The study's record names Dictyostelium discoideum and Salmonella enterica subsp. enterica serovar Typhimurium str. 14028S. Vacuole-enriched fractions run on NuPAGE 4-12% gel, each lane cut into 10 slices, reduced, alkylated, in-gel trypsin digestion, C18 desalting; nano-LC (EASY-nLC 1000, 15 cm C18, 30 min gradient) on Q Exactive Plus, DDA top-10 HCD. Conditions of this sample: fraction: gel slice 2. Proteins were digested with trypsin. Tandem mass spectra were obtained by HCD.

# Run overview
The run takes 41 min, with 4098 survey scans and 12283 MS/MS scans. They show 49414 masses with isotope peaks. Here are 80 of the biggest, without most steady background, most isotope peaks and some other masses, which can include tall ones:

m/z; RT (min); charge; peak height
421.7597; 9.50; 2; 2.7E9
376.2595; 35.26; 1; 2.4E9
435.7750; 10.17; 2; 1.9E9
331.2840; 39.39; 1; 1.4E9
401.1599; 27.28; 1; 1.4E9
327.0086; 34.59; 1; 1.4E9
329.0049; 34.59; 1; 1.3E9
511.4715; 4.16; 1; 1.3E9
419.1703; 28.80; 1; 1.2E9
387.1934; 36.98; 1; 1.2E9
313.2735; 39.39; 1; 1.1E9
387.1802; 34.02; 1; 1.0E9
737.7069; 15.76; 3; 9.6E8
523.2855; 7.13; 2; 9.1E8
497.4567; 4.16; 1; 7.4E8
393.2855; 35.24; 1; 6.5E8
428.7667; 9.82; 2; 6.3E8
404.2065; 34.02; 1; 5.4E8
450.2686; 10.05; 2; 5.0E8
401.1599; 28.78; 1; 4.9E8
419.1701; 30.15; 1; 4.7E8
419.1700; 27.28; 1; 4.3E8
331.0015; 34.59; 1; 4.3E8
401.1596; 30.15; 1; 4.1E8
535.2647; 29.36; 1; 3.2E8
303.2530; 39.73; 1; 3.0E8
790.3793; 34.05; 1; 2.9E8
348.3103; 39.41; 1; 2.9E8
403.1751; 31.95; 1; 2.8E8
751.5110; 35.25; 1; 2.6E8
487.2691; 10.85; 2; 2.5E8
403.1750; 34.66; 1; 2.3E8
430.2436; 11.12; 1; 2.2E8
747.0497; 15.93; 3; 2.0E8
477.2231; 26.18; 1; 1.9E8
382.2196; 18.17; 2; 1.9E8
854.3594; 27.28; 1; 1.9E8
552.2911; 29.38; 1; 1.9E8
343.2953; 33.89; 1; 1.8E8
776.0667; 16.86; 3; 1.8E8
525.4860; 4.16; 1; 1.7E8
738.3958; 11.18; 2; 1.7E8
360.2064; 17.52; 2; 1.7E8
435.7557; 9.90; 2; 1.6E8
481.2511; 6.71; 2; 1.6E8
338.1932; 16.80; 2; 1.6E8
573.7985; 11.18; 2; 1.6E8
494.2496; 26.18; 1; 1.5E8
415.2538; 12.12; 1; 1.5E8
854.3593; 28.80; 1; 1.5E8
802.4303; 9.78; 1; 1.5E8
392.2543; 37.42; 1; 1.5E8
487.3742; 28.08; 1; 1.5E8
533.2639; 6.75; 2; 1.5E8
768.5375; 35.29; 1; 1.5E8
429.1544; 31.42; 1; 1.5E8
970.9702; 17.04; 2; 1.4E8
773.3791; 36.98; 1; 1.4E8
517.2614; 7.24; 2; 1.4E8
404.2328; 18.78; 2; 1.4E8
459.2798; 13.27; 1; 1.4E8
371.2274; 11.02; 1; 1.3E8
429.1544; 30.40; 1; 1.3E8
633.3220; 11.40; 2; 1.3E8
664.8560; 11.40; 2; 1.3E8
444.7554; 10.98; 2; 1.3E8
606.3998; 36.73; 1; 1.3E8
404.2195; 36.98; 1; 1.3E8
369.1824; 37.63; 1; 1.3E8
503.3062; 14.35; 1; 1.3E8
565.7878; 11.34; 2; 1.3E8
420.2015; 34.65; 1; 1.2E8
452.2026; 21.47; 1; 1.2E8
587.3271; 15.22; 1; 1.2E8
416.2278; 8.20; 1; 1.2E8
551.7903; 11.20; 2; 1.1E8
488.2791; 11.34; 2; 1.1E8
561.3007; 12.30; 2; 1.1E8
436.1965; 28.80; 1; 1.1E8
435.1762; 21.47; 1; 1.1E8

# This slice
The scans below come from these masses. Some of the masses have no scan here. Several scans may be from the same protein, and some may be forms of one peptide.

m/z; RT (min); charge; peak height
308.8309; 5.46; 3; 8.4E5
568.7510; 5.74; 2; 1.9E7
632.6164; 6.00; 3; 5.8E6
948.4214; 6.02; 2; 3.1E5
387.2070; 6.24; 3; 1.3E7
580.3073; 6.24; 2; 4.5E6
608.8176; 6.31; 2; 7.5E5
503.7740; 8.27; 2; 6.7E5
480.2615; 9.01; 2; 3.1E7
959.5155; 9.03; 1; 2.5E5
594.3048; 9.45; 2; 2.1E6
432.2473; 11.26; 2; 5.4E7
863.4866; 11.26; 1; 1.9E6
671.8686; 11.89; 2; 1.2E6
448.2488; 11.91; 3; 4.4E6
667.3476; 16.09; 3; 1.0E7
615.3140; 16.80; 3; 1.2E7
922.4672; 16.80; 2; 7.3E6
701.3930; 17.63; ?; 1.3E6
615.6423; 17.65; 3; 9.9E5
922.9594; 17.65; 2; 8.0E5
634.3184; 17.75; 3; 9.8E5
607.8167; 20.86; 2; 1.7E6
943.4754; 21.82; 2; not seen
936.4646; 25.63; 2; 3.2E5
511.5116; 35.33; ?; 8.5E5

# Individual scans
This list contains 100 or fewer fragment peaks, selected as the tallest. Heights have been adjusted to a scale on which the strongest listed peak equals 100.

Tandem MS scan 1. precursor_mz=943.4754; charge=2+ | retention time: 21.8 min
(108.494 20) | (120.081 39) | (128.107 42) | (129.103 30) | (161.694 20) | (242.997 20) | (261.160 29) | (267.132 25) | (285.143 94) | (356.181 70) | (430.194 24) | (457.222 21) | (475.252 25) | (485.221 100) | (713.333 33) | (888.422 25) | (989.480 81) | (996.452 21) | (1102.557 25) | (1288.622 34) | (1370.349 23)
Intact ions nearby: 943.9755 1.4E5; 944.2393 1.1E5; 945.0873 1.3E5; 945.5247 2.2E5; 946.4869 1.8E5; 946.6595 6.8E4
Likeliest peptide: (ac)-LEAEIDALTAQVDAEQK - probable, 90%
Identified fragments:
128.11 a1+
129.10 y1-H2O+
267.13 b2-H2O+
285.14 b2+
356.18 b3+
475.25 y4+
485.22 b4+
713.33 b6+
888.42 y8+
989.48 y9+
1102.56 y10+
1288.62 y12+

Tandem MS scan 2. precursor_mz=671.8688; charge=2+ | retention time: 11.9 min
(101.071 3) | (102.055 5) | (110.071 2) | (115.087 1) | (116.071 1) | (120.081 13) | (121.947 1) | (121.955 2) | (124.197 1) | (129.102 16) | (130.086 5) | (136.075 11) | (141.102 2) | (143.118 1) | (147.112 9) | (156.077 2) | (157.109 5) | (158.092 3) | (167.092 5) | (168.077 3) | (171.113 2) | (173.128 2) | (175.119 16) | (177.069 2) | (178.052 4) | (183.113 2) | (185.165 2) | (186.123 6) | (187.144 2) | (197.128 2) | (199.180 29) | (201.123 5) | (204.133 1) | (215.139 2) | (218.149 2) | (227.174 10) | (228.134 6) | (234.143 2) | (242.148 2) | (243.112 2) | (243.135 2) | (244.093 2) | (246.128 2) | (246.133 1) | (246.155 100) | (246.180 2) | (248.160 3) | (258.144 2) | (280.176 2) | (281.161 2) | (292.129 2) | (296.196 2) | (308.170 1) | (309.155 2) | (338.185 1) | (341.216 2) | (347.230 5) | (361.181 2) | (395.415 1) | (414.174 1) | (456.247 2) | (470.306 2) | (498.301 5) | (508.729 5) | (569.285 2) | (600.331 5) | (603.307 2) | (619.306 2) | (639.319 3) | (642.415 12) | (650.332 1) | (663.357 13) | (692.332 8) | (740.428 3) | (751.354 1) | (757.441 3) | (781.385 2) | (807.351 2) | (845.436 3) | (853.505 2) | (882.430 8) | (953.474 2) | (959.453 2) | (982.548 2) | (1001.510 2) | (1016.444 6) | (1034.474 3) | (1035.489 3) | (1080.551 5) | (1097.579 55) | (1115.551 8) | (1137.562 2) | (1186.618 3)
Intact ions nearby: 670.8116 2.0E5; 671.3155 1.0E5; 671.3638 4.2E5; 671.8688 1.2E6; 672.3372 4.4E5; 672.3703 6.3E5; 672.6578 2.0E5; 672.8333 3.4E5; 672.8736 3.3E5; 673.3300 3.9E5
Likeliest peptide: RLVELELEDAR - confident, 99%
Identified fragments:
102.06 E immonium
157.11 y1-H2O+
158.09 y1-NH3+
175.12 y1+
215.14 int(EL-CO)
243.14 int(EL)
246.16 y2+
361.18 y3+
470.31 a4+
498.30 b4+
603.31 y5+
663.36 precursor-NH3++
740.43 b6+
845.44 y7+
853.51 b7+
982.55 b8+
1080.55 b9-NH3+
1097.58 b9+
1186.62 y10+

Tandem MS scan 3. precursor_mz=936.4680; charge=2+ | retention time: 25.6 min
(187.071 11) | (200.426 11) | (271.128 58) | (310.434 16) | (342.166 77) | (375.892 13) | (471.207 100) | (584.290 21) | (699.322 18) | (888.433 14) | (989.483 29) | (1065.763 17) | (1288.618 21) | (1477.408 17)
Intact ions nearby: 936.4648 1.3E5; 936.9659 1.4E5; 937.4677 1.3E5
Likeliest peptide: (fo)-LEAEIDALTAQVDAEQK - possible, 40%
Identified fragments:
187.07 int(DA)
271.13 b2+
342.17 b3+
471.21 b4+
584.29 b5+
699.32 b6+
888.43 y8+
989.48 y9+
1288.62 y12+

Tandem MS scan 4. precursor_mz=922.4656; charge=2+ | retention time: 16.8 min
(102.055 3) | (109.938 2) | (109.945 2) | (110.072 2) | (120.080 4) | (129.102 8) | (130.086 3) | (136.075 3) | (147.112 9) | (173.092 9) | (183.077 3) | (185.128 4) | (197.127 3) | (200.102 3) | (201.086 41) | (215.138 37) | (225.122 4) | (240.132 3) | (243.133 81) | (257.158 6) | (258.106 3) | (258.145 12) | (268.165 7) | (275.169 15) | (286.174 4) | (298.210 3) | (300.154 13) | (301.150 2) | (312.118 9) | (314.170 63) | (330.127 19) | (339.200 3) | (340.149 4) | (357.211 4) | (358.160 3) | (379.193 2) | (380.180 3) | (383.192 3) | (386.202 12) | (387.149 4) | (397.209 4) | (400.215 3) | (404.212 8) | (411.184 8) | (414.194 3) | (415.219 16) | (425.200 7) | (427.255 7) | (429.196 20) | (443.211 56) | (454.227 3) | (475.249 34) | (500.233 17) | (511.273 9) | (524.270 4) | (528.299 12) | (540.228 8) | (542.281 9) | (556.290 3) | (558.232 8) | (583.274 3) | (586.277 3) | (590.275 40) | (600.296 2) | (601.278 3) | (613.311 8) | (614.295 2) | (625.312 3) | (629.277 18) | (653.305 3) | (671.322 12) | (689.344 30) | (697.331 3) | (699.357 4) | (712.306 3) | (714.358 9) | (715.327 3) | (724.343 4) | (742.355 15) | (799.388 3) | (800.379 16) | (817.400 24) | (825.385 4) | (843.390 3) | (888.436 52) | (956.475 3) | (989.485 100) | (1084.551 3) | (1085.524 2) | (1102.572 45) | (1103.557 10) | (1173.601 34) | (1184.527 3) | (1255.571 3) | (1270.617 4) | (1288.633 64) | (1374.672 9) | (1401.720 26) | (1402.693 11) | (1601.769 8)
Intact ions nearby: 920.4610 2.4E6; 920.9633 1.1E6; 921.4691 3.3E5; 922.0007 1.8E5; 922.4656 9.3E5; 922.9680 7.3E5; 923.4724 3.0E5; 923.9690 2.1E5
Compared with scan 1, this peptide measures about 42.02 Da lighter. The peaks in common include that scan's y4+, y8+, y9+, y10+ and y12+. Moved by the same mass: that scan's b3+ to 314.17, b4+ to 443.21, b6+ to 671.32.
Likeliest peptide: LEAEIDALTAQVDAEQK - confident, 99%
Identified fragments:
102.06 E immonium
129.10 y1-H2O+
130.09 y1-NH3+
147.11 y1+
173.09 int(TA)
183.08 int(EA-H2O)
185.13 int(AL)
200.10 int(AQ)
201.09 int(EA)
215.14 a2+
225.12 b2-H2O+
243.13 b2+
257.16 y2-H2O+
258.11 int(EQ)
258.15 y2-NH3+
275.17 y2+
286.17 a3+
300.15 int(IDA)
301.15 int(TAQ)
312.12 int(EAE-H2O)
314.17 b3+
330.13 int(EAE)
340.15 int(EID-H2O)
357.21 int(ALTA)
358.16 int(EID)
386.20 y3-H2O+
400.22 int(TAQV)
404.21 y3+
414.19 int(AQVD)
415.22 a4+
425.20 b4-H2O+
429.20 int(AEID)
443.21 b4+
475.25 y4+
528.30 a5+
556.29 b5+
590.28 y5+
653.31 b6-H2O+
671.32 b6+
689.34 y6+
724.34 b7-H2O+
742.36 b7+
799.39 y7-H2O+
800.38 y7-NH3+
817.40 y7+
888.44 y8+
989.49 y9+
1084.55 y10-H2O+
1102.57 y10+
1173.60 y11+
1270.62 y12-H2O+
1288.63 y12+
1401.72 y13+

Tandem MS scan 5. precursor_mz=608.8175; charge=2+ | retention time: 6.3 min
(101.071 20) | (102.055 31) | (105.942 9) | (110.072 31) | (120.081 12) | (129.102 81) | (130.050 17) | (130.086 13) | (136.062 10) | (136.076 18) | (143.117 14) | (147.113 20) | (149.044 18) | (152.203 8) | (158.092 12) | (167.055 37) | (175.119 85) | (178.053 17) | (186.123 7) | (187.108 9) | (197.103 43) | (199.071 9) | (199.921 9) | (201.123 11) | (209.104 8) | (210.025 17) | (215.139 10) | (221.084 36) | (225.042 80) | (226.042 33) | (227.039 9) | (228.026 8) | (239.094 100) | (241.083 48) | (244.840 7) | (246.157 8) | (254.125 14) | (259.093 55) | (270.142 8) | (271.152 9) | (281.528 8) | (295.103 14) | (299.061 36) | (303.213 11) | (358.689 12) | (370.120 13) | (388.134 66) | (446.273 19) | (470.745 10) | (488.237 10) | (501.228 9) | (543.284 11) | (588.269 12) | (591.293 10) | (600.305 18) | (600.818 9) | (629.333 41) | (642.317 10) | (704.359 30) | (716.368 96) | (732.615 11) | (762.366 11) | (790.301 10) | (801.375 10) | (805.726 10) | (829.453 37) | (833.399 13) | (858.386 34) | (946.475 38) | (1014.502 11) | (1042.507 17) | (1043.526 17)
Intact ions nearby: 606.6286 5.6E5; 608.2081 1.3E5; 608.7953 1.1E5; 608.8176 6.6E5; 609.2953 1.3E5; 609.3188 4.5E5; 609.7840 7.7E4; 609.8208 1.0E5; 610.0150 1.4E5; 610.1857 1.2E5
Likeliest peptide: (cam)-GRLEEESIAR - possible, 60%
Identified fragments:
102.06 E immonium
158.09 y1-NH3+
175.12 y1+
246.16 y2+
254.13 b2-NH3+
271.15 b2+
446.27 y4+
543.28 y9-NH3++
600.31 precursor-NH3++
642.32 b5+
704.36 y6+
833.40 y7+
858.39 b7+
946.48 y8+
1042.51 b9+

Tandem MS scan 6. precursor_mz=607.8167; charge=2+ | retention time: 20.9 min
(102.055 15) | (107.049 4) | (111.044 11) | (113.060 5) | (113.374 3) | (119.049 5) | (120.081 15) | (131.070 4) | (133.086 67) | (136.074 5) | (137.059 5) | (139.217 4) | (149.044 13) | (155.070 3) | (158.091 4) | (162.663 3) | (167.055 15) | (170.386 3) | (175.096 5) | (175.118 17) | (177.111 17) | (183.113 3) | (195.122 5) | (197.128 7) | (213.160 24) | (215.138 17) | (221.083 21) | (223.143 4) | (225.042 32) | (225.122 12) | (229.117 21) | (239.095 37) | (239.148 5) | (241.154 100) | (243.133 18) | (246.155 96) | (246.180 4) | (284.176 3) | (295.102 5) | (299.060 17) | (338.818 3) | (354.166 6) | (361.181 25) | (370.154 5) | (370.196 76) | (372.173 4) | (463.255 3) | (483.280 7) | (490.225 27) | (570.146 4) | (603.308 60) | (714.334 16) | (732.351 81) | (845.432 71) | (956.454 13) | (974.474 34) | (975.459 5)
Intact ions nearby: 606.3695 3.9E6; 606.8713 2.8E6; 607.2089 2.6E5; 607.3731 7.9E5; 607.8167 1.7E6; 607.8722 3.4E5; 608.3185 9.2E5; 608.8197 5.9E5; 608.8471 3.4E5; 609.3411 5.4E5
Against scan 2, the neutral mass is about 128.10 Da lighter. Recurring here: that scan's y1+, y2+, y3+, y5+ and y7+. Shifted by that mass: that scan's b4+ to 370.20 (b3+ here).
Likeliest peptide: (fo)-LVELELEDAR - probable, 85%
Identified fragments:
102.06 E immonium
158.09 y1-NH3+
175.12 y1+
213.16 a2+
215.14 int(EL-CO)
223.14 b2-H2O+
225.12 int(EL-H2O)
229.12 int(VE)
241.15 b2+
243.13 int(EL)
246.16 y2+
354.17 int(ELE-H2O)
361.18 y3+
370.20 b3+
372.17 int(ELE)
483.28 b4+
490.23 y4+
603.31 y5+
714.33 y6-H2O+
732.35 y6+
845.43 y7+
974.47 y8+

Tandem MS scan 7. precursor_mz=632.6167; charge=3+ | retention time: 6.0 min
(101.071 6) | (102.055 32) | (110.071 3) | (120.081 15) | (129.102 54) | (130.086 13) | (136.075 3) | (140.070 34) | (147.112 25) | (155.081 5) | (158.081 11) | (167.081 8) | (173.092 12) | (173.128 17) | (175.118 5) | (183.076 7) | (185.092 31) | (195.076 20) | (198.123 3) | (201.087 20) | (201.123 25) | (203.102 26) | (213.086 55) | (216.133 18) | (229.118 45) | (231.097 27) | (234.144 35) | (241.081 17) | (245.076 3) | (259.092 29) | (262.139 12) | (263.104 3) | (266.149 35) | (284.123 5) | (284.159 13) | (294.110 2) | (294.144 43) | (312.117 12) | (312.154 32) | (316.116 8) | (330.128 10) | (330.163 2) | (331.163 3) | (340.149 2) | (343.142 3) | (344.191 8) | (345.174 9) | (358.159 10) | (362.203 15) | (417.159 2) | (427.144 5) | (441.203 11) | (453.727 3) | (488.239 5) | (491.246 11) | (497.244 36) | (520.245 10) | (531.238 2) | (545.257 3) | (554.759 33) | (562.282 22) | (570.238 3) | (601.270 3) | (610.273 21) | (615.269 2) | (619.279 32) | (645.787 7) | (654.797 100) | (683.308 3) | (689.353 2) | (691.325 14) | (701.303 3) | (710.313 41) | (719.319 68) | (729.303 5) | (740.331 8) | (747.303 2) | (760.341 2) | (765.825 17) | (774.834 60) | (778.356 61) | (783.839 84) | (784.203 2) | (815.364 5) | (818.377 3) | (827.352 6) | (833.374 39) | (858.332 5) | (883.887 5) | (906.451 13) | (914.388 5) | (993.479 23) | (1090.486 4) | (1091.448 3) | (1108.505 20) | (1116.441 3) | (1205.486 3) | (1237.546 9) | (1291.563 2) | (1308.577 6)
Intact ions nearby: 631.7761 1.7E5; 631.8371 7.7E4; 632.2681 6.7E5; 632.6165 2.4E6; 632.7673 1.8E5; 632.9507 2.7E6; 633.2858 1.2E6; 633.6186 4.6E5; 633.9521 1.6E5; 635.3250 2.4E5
Likeliest peptide: ETVEEAEDSKSEAEQSK - confident, 99%
Identified fragments:
101.07 Q immonium
102.06 a1+
129.10 y1-H2O+
130.09 y1-NH3+
147.11 y1+
173.09 y3-NH3++
173.13 int(TV-CO)
183.08 int(EA-H2O)
201.09 int(EA)
201.12 int(TV)
203.10 a2+
213.09 b2-H2O+
216.13 y2-H2O+
229.12 int(VE)
231.10 b2+
234.14 y2+
241.08 int(EE-H2O)
245.08 int(ED)
259.09 int(EE)
312.12 int(EEA-H2O)
312.15 b3-H2O+
316.12 int(AED)
330.13 int(EEA)
330.16 b3+
340.15 int(VEE-H2O)
344.19 y3-H2O+
345.17 y3-NH3+
358.16 int(VEE)
362.20 y3+
417.16 int(SEAE)
453.73 y8++
488.24 y9-H2O++
491.25 y4+
497.24 y9++
545.26 y5-NH3+
554.76 y10++
562.28 y5+
570.24 b5-H2O+
610.27 y11-H2O++
619.28 y11++
645.79 y12-H2O++
654.80 y12++
691.33 y6+
710.31 y13-H2O++
719.32 y13++
760.34 y7-H2O+
774.83 y14-H2O++
778.36 y7+
783.84 y14++
833.37 y15++
906.45 y8+
993.48 y9+
1108.51 y10+
1237.55 y11+
1291.56 y12-NH3+
1308.58 y12+

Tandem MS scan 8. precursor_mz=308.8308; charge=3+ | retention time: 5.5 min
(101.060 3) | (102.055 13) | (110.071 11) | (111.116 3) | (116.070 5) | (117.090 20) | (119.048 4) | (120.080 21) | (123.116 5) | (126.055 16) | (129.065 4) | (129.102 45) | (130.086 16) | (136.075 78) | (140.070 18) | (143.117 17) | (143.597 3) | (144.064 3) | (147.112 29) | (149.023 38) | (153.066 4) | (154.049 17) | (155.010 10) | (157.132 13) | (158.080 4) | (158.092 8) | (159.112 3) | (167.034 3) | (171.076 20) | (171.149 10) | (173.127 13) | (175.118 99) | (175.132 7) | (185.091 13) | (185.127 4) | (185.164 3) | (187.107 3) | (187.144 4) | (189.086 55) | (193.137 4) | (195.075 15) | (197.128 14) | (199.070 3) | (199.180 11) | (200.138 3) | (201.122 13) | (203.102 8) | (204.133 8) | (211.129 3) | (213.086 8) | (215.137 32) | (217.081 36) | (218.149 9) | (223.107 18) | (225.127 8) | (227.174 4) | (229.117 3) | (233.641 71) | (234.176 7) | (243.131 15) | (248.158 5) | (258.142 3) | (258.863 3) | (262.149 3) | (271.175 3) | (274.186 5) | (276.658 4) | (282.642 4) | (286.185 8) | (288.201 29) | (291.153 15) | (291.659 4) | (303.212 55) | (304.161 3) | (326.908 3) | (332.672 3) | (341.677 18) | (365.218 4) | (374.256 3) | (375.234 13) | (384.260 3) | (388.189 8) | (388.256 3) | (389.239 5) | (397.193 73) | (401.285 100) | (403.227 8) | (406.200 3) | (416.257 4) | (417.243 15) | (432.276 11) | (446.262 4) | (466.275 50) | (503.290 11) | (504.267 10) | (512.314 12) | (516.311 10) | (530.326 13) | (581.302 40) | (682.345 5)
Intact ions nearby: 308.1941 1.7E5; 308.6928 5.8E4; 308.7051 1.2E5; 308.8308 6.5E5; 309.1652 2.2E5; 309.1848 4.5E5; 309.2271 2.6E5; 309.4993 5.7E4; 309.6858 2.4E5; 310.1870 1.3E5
Likeliest peptide: LETDYKR - confident, 99%
Identified fragments:
102.06 E immonium
136.08 Y immonium
143.60 y2-NH3++
158.09 y1-NH3+
175.12 y1+
215.14 a2+
233.64 y3++
243.13 b2+
282.64 y4-NH3++
286.19 y2-NH3+
291.15 y4++
303.21 y2+
332.67 y5-H2O++
341.68 y5++
397.19 y6-H2O++
406.20 y6++
466.28 y3+
581.30 y4+
682.35 y5+

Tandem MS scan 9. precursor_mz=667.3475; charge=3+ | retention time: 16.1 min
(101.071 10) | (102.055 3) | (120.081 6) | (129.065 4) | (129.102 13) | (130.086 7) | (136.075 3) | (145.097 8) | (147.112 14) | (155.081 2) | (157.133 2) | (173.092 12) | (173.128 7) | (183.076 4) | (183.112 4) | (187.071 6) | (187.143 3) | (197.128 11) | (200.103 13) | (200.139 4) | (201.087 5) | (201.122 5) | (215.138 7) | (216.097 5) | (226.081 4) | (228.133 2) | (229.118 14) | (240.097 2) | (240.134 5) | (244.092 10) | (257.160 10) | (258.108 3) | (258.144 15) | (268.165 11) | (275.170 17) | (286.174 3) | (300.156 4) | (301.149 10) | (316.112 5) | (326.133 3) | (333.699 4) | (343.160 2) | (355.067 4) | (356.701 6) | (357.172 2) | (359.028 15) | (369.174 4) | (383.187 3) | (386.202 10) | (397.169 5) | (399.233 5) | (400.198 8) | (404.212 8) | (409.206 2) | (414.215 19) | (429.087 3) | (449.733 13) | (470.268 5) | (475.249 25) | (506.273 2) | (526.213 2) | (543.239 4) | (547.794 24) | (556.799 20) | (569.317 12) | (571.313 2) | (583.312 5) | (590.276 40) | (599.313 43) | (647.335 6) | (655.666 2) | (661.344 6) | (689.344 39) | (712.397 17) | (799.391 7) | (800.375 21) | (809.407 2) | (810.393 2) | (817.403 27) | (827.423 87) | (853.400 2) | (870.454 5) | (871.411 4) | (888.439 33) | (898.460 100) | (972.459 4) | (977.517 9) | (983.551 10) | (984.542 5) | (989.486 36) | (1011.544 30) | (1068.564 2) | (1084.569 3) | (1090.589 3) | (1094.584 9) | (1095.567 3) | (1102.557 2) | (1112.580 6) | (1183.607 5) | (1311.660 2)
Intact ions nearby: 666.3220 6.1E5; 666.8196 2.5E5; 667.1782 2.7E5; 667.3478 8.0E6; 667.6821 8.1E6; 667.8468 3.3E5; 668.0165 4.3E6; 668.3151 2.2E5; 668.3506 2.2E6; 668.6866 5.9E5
Relative to scan 4, the neutral mass is about 156.10 Da heavier. Recurring here: that scan's y2+, y3+, y4+, y5+, y6+, y7+, y8+ and y9+. Shifted by that mass: that scan's b2+ to 399.23 (b3+ here), b3+ to 470.27 (b4+ here), b4+ to 599.31 (b5+ here), b5+ to 712.40 (b6+ here), b6+ to 827.42 (b7+ here).
Likeliest peptide: RLEAEIDALTAQVDAEQK - confident, 99%
Identified fragments:
101.07 Q immonium
102.06 E immonium
129.10 y1-H2O+
130.09 y1-NH3+
145.10 int(TA-CO)
147.11 y1+
155.08 int(TA-H2O)
173.09 int(TA)
183.08 int(EA-H2O)
187.07 int(DA)
187.14 int(LT-CO)
197.13 int(LT-H2O)
200.10 int(AQ)
200.14 int(QV-CO)
201.09 int(EA)
201.12 int(ID-CO)
215.14 int(LT)
228.13 int(QV)
229.12 int(ID)
240.10 int(EQ-H2O)
257.16 y2-H2O+
258.11 int(EQ)
258.14 y2-NH3+
268.17 int(ALT-H2O)
275.17 y2+
286.17 int(ALT)
300.16 int(IDA)
301.15 int(TAQ)
316.11 int(DAE)
343.16 int(QVD)
356.70 b6++
386.20 y3-H2O+
399.23 b3+
400.20 y7-H2O++
404.21 y3+
409.21 y7++
414.22 b7++
449.73 b8++
470.27 b4+
475.25 y4+
506.27 b9++
547.79 b10-H2O++
556.80 b10++
583.31 b11-H2O++
590.28 y5+
599.31 b5+
647.34 b12-H2O++
661.34 precursor-H2O+++
689.34 y6+
712.40 b6+
799.39 y7-H2O+
800.38 y7-NH3+
809.41 b7-H2O+
810.39 b7-NH3+
817.40 y7+
827.42 b7+
871.41 y8-NH3+
888.44 y8+
898.46 b8+
972.46 y9-NH3+
983.55 a9+
989.49 y9+
1011.54 b9+
1084.57 y10-H2O+
1094.58 b10-H2O+
1095.57 b10-NH3+
1112.58 b10+

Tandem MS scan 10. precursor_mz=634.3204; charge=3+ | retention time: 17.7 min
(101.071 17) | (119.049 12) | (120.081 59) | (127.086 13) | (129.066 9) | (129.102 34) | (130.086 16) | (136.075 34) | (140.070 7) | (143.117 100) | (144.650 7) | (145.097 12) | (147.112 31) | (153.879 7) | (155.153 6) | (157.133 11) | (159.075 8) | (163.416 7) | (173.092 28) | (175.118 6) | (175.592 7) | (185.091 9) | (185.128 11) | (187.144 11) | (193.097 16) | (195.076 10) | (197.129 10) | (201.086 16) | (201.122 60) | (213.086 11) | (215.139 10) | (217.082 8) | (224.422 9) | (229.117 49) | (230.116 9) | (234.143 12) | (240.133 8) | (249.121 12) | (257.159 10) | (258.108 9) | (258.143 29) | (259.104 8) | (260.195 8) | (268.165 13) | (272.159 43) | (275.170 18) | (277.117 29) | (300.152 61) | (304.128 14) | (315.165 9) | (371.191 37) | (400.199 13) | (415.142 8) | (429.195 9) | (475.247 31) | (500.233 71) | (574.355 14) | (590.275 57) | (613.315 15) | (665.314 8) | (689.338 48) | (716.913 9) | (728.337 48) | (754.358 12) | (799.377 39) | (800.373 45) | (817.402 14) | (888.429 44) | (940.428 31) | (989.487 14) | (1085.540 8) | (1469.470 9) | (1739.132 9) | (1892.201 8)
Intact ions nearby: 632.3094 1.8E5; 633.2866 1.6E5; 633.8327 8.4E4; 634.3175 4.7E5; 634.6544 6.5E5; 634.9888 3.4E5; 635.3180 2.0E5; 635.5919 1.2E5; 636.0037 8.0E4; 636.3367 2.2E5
Compared with scan 4, the neutral mass is about 57.02 Da heavier. Shared peaks include that scan's y1+, y2+, y4+, y5+, y6+, y7+, y8+ and y9+. Shifted by that mass: scan 4's b2+ to 300.15, b3+ to 371.19, b4+ to 500.23, b5+ to 613.32, b6+ to 728.34.
Likeliest peptide: (cam)-LEAEIDALTAQVDAEQK - likely, 65% or LE(cam)AEIDALTAQVDAEQK - unlikely, 5%
Identified fragments, assuming the first:
101.07 Q immonium
129.10 y1-H2O+
130.09 y1-NH3+
143.12 a1+
145.10 int(TA-CO)
147.11 y1+
157.13 int(AL-CO)
173.09 int(TA)
185.13 int(AL)
187.14 int(LT-CO)
197.13 int(LT-H2O)
201.09 int(EA)
201.12 int(ID-CO)
215.14 int(LT)
229.12 int(ID)
257.16 y2-H2O+
258.11 int(EQ)
258.14 y2-NH3+
272.16 a2+
275.17 y2+
300.15 b2+
371.19 b3+
400.20 y7-H2O++
429.20 int(AEID)
475.25 y4+
500.23 b4+
590.28 y5+
613.32 b5+
689.34 y6+
728.34 b6+
799.38 b7+
800.37 y7-NH3+
817.40 y7+
888.43 y8+
989.49 y9+
1085.54 y10-NH3+

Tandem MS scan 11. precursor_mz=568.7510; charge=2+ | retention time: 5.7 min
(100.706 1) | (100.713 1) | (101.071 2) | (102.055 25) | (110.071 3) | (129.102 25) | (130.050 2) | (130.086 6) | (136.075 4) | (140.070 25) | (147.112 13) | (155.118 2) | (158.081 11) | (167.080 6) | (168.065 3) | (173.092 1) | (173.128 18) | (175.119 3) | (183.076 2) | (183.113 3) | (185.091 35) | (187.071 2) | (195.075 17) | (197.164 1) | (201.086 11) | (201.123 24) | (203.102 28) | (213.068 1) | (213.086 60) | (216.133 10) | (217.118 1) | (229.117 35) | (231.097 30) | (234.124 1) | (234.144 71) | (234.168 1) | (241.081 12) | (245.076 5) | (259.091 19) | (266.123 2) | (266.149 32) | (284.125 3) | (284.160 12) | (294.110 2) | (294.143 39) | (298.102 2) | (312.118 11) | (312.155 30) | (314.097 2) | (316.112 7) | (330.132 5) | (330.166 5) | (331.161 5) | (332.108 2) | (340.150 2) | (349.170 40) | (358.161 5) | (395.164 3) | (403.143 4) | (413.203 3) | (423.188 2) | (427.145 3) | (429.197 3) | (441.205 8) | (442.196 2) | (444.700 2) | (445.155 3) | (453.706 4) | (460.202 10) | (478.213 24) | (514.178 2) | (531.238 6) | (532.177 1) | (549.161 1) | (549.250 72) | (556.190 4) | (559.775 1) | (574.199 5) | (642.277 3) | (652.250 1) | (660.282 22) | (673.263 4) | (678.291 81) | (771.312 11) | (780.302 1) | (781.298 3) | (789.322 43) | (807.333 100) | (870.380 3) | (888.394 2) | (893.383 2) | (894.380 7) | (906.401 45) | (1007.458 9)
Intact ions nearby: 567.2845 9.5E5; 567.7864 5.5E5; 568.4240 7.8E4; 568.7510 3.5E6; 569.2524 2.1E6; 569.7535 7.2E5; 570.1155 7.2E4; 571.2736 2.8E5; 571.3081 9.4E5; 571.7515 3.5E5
Relative to scan 7, this peptide measures about 759.34 Da lighter. The peaks in common include scan 7's b2+, b3+, y1+ and y2+. Moved by the same mass, divided by the ion's charge: scan 7's y10+ to 349.17 (y3+ here), y11+ to 478.21 (y4+ here), y12+ to 549.25 (y5+ here), y15++ to 453.71 (y8++ here).
Likeliest peptide: ETVEEAEDSK - confident, 99%
Identified fragments:
102.06 a1+
129.10 y1-H2O+
130.09 y1-NH3+
147.11 y1+
173.09 int(EA-CO)
173.13 int(TV-CO)
183.08 int(EA-H2O)
183.11 int(TV-H2O)
201.09 int(EA)
201.12 int(TV)
203.10 a2+
213.09 b2-H2O+
216.13 y2-H2O+
217.12 y2-NH3+
229.12 int(VE)
231.10 b2+
234.14 y2+
241.08 int(EE-H2O)
245.08 int(ED)
259.09 int(EE)
266.12 y5-H2O++
298.10 int(AED-H2O)
312.16 b3-H2O+
314.10 int(EDS-H2O)
316.11 int(AED)
330.17 b3+
331.16 y3-H2O+
332.11 int(EDS)
340.15 int(VEE-H2O)
349.17 y3+
358.16 int(VEE)
395.16 y7-H2O++
403.14 int(AEDS)
429.20 int(VEEA)
444.70 y8-H2O++
445.16 int(EAED)
453.71 y8++
460.20 y4-H2O+
478.21 y4+
531.24 y5-H2O+
549.25 y5+
660.28 y6-H2O+
678.29 y6+
789.32 y7-H2O+
807.33 y7+
888.39 y8-H2O+
906.40 y8+
1007.46 y9+

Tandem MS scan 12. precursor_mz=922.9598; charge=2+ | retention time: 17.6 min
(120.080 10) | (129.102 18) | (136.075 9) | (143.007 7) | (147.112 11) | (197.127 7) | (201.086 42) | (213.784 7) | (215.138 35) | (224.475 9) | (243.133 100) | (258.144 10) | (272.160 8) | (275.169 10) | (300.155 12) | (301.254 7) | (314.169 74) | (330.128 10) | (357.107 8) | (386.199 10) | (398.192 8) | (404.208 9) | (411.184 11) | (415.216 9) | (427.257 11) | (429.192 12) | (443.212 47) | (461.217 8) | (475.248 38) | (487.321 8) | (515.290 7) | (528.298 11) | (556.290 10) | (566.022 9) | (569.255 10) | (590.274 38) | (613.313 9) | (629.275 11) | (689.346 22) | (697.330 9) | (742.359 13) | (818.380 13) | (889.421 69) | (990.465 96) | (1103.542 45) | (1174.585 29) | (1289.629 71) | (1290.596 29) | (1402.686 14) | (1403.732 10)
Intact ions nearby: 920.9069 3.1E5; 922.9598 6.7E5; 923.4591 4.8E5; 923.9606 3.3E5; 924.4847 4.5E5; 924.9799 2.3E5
Compared with scan 4, the neutral mass is about 0.99 Da heavier. Shared peaks include scan 4's b5+, b7+, y1+, y2+, y3+, y4+, y5+ and y6+. Shifted by that mass: that scan's y7+ to 818.38, y8+ to 889.42, y9+ to 990.47, y10+ to 1103.54, y11+ to 1174.59.
Likeliest peptide: LEAEIDALTAQ(deam)VDAEQK - confident, 99%
Identified fragments:
129.10 y1-H2O+
147.11 y1+
201.09 int(EA)
215.14 a2+
243.13 b2+
258.14 y2-NH3+
275.17 y2+
300.16 int(IDA)
314.17 b3+
330.13 int(EAE)
386.20 y3-H2O+
404.21 y3+
415.22 a4+
429.19 int(AEID)
443.21 b4+
475.25 y4+
528.30 a5+
556.29 b5+
590.27 y5+
689.35 y6+
742.36 b7+
818.38 y7+
889.42 y8+
990.47 y9+
1103.54 y10+
1174.59 y11+
1289.63 y12+
1402.69 y13+

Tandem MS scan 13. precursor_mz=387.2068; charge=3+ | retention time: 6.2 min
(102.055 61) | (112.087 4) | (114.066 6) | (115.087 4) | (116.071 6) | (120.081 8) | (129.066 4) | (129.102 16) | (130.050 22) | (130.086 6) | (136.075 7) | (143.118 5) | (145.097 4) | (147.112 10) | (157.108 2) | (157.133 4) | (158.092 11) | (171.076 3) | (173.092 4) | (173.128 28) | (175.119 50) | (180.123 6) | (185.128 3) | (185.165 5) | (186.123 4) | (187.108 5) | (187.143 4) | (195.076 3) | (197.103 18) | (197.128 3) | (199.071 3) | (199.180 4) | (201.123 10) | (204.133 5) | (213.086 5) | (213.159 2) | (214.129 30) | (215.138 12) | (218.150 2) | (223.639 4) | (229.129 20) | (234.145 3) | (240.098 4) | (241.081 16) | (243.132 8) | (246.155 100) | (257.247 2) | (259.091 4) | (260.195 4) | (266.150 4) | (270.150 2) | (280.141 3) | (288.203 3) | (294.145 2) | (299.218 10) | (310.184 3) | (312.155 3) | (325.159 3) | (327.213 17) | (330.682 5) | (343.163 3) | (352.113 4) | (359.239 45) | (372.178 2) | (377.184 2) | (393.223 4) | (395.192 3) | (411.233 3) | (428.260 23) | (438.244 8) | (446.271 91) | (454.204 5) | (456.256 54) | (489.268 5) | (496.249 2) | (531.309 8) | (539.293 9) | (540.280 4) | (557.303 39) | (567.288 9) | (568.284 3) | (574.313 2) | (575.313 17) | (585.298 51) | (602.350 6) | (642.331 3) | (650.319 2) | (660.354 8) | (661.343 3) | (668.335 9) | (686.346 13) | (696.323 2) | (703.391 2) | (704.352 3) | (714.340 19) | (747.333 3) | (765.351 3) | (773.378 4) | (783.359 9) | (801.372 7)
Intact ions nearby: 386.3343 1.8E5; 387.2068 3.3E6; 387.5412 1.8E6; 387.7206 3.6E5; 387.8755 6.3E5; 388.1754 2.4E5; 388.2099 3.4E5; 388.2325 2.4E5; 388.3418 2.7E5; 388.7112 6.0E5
Likeliest peptide: GRLEEESIAR - confident, 99%
Identified fragments:
102.06 E immonium
112.09 R-NH3 immonium
157.11 y1-H2O+
157.13 int(IA-CO)
158.09 y1-NH3+
173.13 int(SI-CO)
175.12 y1+
180.12 y3++
185.13 int(IA)
197.10 b2-NH3+
201.12 int(SI)
214.13 b2+
215.14 int(LE-CO)
223.64 y4++
229.13 y2-NH3+
241.08 int(EE-H2O)
243.13 int(LE)
246.16 y2+
259.09 int(EE)
299.22 a3+
310.18 b3-NH3+
327.21 b3+
359.24 y3+
372.18 int(LEE)
428.26 y4-H2O+
438.24 b4-H2O+
446.27 y4+
456.26 b4+
557.30 y5-H2O+
567.29 b5-H2O+
575.31 y5+
585.30 b5+
686.35 y6-H2O+
696.32 b6-H2O+
704.35 y6+
714.34 b6+
773.38 a7+
783.36 b7-H2O+
801.37 b7+

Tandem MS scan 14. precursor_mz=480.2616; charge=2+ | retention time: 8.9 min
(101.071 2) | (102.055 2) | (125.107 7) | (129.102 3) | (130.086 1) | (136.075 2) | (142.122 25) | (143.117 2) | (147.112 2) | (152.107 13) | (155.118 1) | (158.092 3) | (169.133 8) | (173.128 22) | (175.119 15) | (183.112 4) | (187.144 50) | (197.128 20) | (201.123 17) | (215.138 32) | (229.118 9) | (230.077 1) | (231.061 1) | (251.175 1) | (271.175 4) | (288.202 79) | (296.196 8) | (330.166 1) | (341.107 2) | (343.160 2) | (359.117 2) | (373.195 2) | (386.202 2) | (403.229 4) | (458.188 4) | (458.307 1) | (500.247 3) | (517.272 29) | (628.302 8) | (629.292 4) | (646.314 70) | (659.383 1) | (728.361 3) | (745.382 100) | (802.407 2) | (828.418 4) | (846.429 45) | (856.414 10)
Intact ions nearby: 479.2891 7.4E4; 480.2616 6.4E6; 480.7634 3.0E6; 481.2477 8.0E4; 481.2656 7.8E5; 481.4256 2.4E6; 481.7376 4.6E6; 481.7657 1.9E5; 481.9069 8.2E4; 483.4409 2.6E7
Likeliest peptide: LTVENDLR - confident, 99%
Identified fragments:
102.06 E immonium
158.09 y1-NH3+
173.13 int(TV-CO)
175.12 y1+
183.11 int(TV-H2O)
187.14 a2+
197.13 b2-H2O+
201.12 int(TV)
215.14 b2+
229.12 int(VE)
230.08 int(ND)
271.18 y2-NH3+
288.20 y2+
296.20 b3-H2O+
330.17 int(TVE)
341.11 int(END-H2O)
343.16 int(VEN)
359.12 int(END)
373.20 y6++
386.20 y3-NH3+
403.23 y3+
458.19 int(VEND)
500.25 y4-NH3+
517.27 y4+
628.30 y5-H2O+
629.29 y5-NH3+
646.31 y5+
728.36 y6-NH3+
745.38 y6+
828.42 y7-H2O+
846.43 y7+

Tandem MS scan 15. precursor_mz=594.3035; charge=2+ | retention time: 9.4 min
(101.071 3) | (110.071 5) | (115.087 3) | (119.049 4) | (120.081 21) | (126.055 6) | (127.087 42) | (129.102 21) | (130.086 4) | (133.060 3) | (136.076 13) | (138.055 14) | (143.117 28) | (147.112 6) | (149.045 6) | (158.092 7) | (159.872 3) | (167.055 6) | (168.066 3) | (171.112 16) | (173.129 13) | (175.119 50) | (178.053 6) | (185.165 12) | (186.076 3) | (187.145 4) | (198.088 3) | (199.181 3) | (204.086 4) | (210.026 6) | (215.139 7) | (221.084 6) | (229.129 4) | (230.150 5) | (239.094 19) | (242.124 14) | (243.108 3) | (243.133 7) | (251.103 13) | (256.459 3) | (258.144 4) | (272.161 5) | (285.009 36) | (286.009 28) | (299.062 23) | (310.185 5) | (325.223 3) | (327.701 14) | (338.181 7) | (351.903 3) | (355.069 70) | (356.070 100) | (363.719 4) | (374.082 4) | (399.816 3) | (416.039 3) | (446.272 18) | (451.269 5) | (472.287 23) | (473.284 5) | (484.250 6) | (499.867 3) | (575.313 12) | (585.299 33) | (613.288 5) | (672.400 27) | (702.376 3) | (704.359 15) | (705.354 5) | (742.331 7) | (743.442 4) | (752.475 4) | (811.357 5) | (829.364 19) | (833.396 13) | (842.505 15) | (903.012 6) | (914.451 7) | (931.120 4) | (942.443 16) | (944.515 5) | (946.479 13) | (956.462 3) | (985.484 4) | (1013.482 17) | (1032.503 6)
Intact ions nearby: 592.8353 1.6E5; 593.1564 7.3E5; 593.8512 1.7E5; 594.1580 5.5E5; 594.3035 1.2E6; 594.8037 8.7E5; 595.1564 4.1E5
Compared with scan 13, the neutral mass is about 27.99 Da heavier. The peaks in common include that scan's y1+, y4+, y5+ and y6+. Shifted by that mass: that scan's b2+ to 242.12, b4+ to 484.25, b5+ to 613.29, b6+ to 742.33, b7+ to 829.36.
Likeliest peptide: (fo)-GRLEEESIAR - possible, 60%
Identified fragments:
158.09 y1-NH3+
175.12 y1+
229.13 y2-NH3+
242.12 b2+
272.16 int(SIA)
338.18 b3-NH3+
446.27 y4+
484.25 b4+
575.31 y5+
585.30 precursor-H2O++
613.29 b5+
704.36 y6+
742.33 b6+
811.36 b7-H2O+
829.36 b7+
833.40 y7+
914.45 a8+
942.44 b8+
946.48 y8+
985.48 a9+
1013.48 b9+

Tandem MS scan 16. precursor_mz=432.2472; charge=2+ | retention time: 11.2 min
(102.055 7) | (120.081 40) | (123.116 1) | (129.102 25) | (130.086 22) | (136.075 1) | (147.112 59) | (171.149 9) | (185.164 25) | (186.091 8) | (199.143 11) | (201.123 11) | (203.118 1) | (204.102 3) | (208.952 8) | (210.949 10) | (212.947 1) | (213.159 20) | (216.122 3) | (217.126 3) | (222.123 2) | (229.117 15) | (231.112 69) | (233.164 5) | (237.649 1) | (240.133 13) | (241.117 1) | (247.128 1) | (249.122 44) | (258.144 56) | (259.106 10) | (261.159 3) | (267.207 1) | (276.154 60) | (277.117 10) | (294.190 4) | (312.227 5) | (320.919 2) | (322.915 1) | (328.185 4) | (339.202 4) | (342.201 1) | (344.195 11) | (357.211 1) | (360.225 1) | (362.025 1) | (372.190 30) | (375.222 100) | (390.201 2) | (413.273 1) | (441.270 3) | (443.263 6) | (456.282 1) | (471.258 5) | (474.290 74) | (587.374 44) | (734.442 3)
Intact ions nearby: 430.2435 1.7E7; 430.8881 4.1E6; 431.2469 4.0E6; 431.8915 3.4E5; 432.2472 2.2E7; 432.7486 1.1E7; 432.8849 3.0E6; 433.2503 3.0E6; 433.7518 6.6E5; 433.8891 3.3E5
Likeliest peptide: EFLVVEK - confident, 99%
Identified fragments:
102.06 a1+
120.08 F immonium
129.10 y1-H2O+
130.09 y1-NH3+
147.11 y1+
171.15 int(VV-CO)
185.16 int(LV-CO)
199.14 int(VV)
201.12 int(VE-CO)
213.16 int(LV)
229.12 int(VE)
233.16 int(FL-CO)
237.65 y4++
249.12 a2+
258.14 y2-H2O+
259.11 b2-H2O+
261.16 int(FL)
276.15 y2+
277.12 b2+
294.19 y5++
312.23 int(LVV)
328.19 int(VVE)
357.21 y3-H2O+
360.23 int(FLV)
372.19 b3-H2O+
375.22 y3+
390.20 b3+
441.27 int(LVVE)
456.28 y4-H2O+
471.26 b4-H2O+
474.29 y4+
587.37 y5+
734.44 y6+

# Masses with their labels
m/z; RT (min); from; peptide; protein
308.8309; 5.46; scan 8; LETDYKR; mhcA
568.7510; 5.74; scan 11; ETVEEAEDSK; mhcA
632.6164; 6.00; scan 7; ETVEEAEDSKSEAEQSK; mhcA
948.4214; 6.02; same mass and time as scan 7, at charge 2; ETVEEAEDSKSEAEQSK; mhcA
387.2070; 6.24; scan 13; GRLEEESIAR; mhcA
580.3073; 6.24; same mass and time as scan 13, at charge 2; GRLEEESIAR; mhcA
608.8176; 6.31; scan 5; (cam)-GRLEEESIAR (uncertain); mhcA, if the peptide is right
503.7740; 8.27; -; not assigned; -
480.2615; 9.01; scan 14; LTVENDLR; mhcA
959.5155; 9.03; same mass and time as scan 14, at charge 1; LTVENDLR; mhcA
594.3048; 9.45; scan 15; (fo)-GRLEEESIAR (uncertain); mhcA, if the peptide is right
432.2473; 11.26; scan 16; EFLVVEK; mhcA
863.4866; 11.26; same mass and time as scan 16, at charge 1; EFLVVEK; mhcA
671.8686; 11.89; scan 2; RLVELELEDAR; mhcA
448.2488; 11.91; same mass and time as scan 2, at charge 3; RLVELELEDAR; mhcA
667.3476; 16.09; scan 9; RLEAEIDALTAQVDAEQK; mhcA
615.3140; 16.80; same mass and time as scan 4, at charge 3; LEAEIDALTAQVDAEQK; mhcA
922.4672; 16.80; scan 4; LEAEIDALTAQVDAEQK; mhcA
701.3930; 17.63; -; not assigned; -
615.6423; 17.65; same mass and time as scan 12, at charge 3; LEAEIDALTAQ(deam)VDAEQK; mhcA
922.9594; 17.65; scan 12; LEAEIDALTAQ(deam)VDAEQK; mhcA
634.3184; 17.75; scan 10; (cam)-LEAEIDALTAQVDAEQK (uncertain); mhcA, if the peptide is right
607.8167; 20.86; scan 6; (fo)-LVELELEDAR; mhcA
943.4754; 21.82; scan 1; (ac)-LEAEIDALTAQVDAEQK; mhcA
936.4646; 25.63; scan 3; (fo)-LEAEIDALTAQVDAEQK (only a guess); mhcA, if the peptide is right
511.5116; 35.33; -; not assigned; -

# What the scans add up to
- Scans 1, 2, 4, 6, 7, 8, 9, 11, 12, 13, 14 and 16: 10 peptides of Myosin-2 heavy chain (mhcA, P08799). These scans cover residues 1909-1936, 1965-1974, 1983-2000, 2033-2046 and 2059-2066 of its 2116 residues. Scans 3, 5, 10 and 15 may belong here too.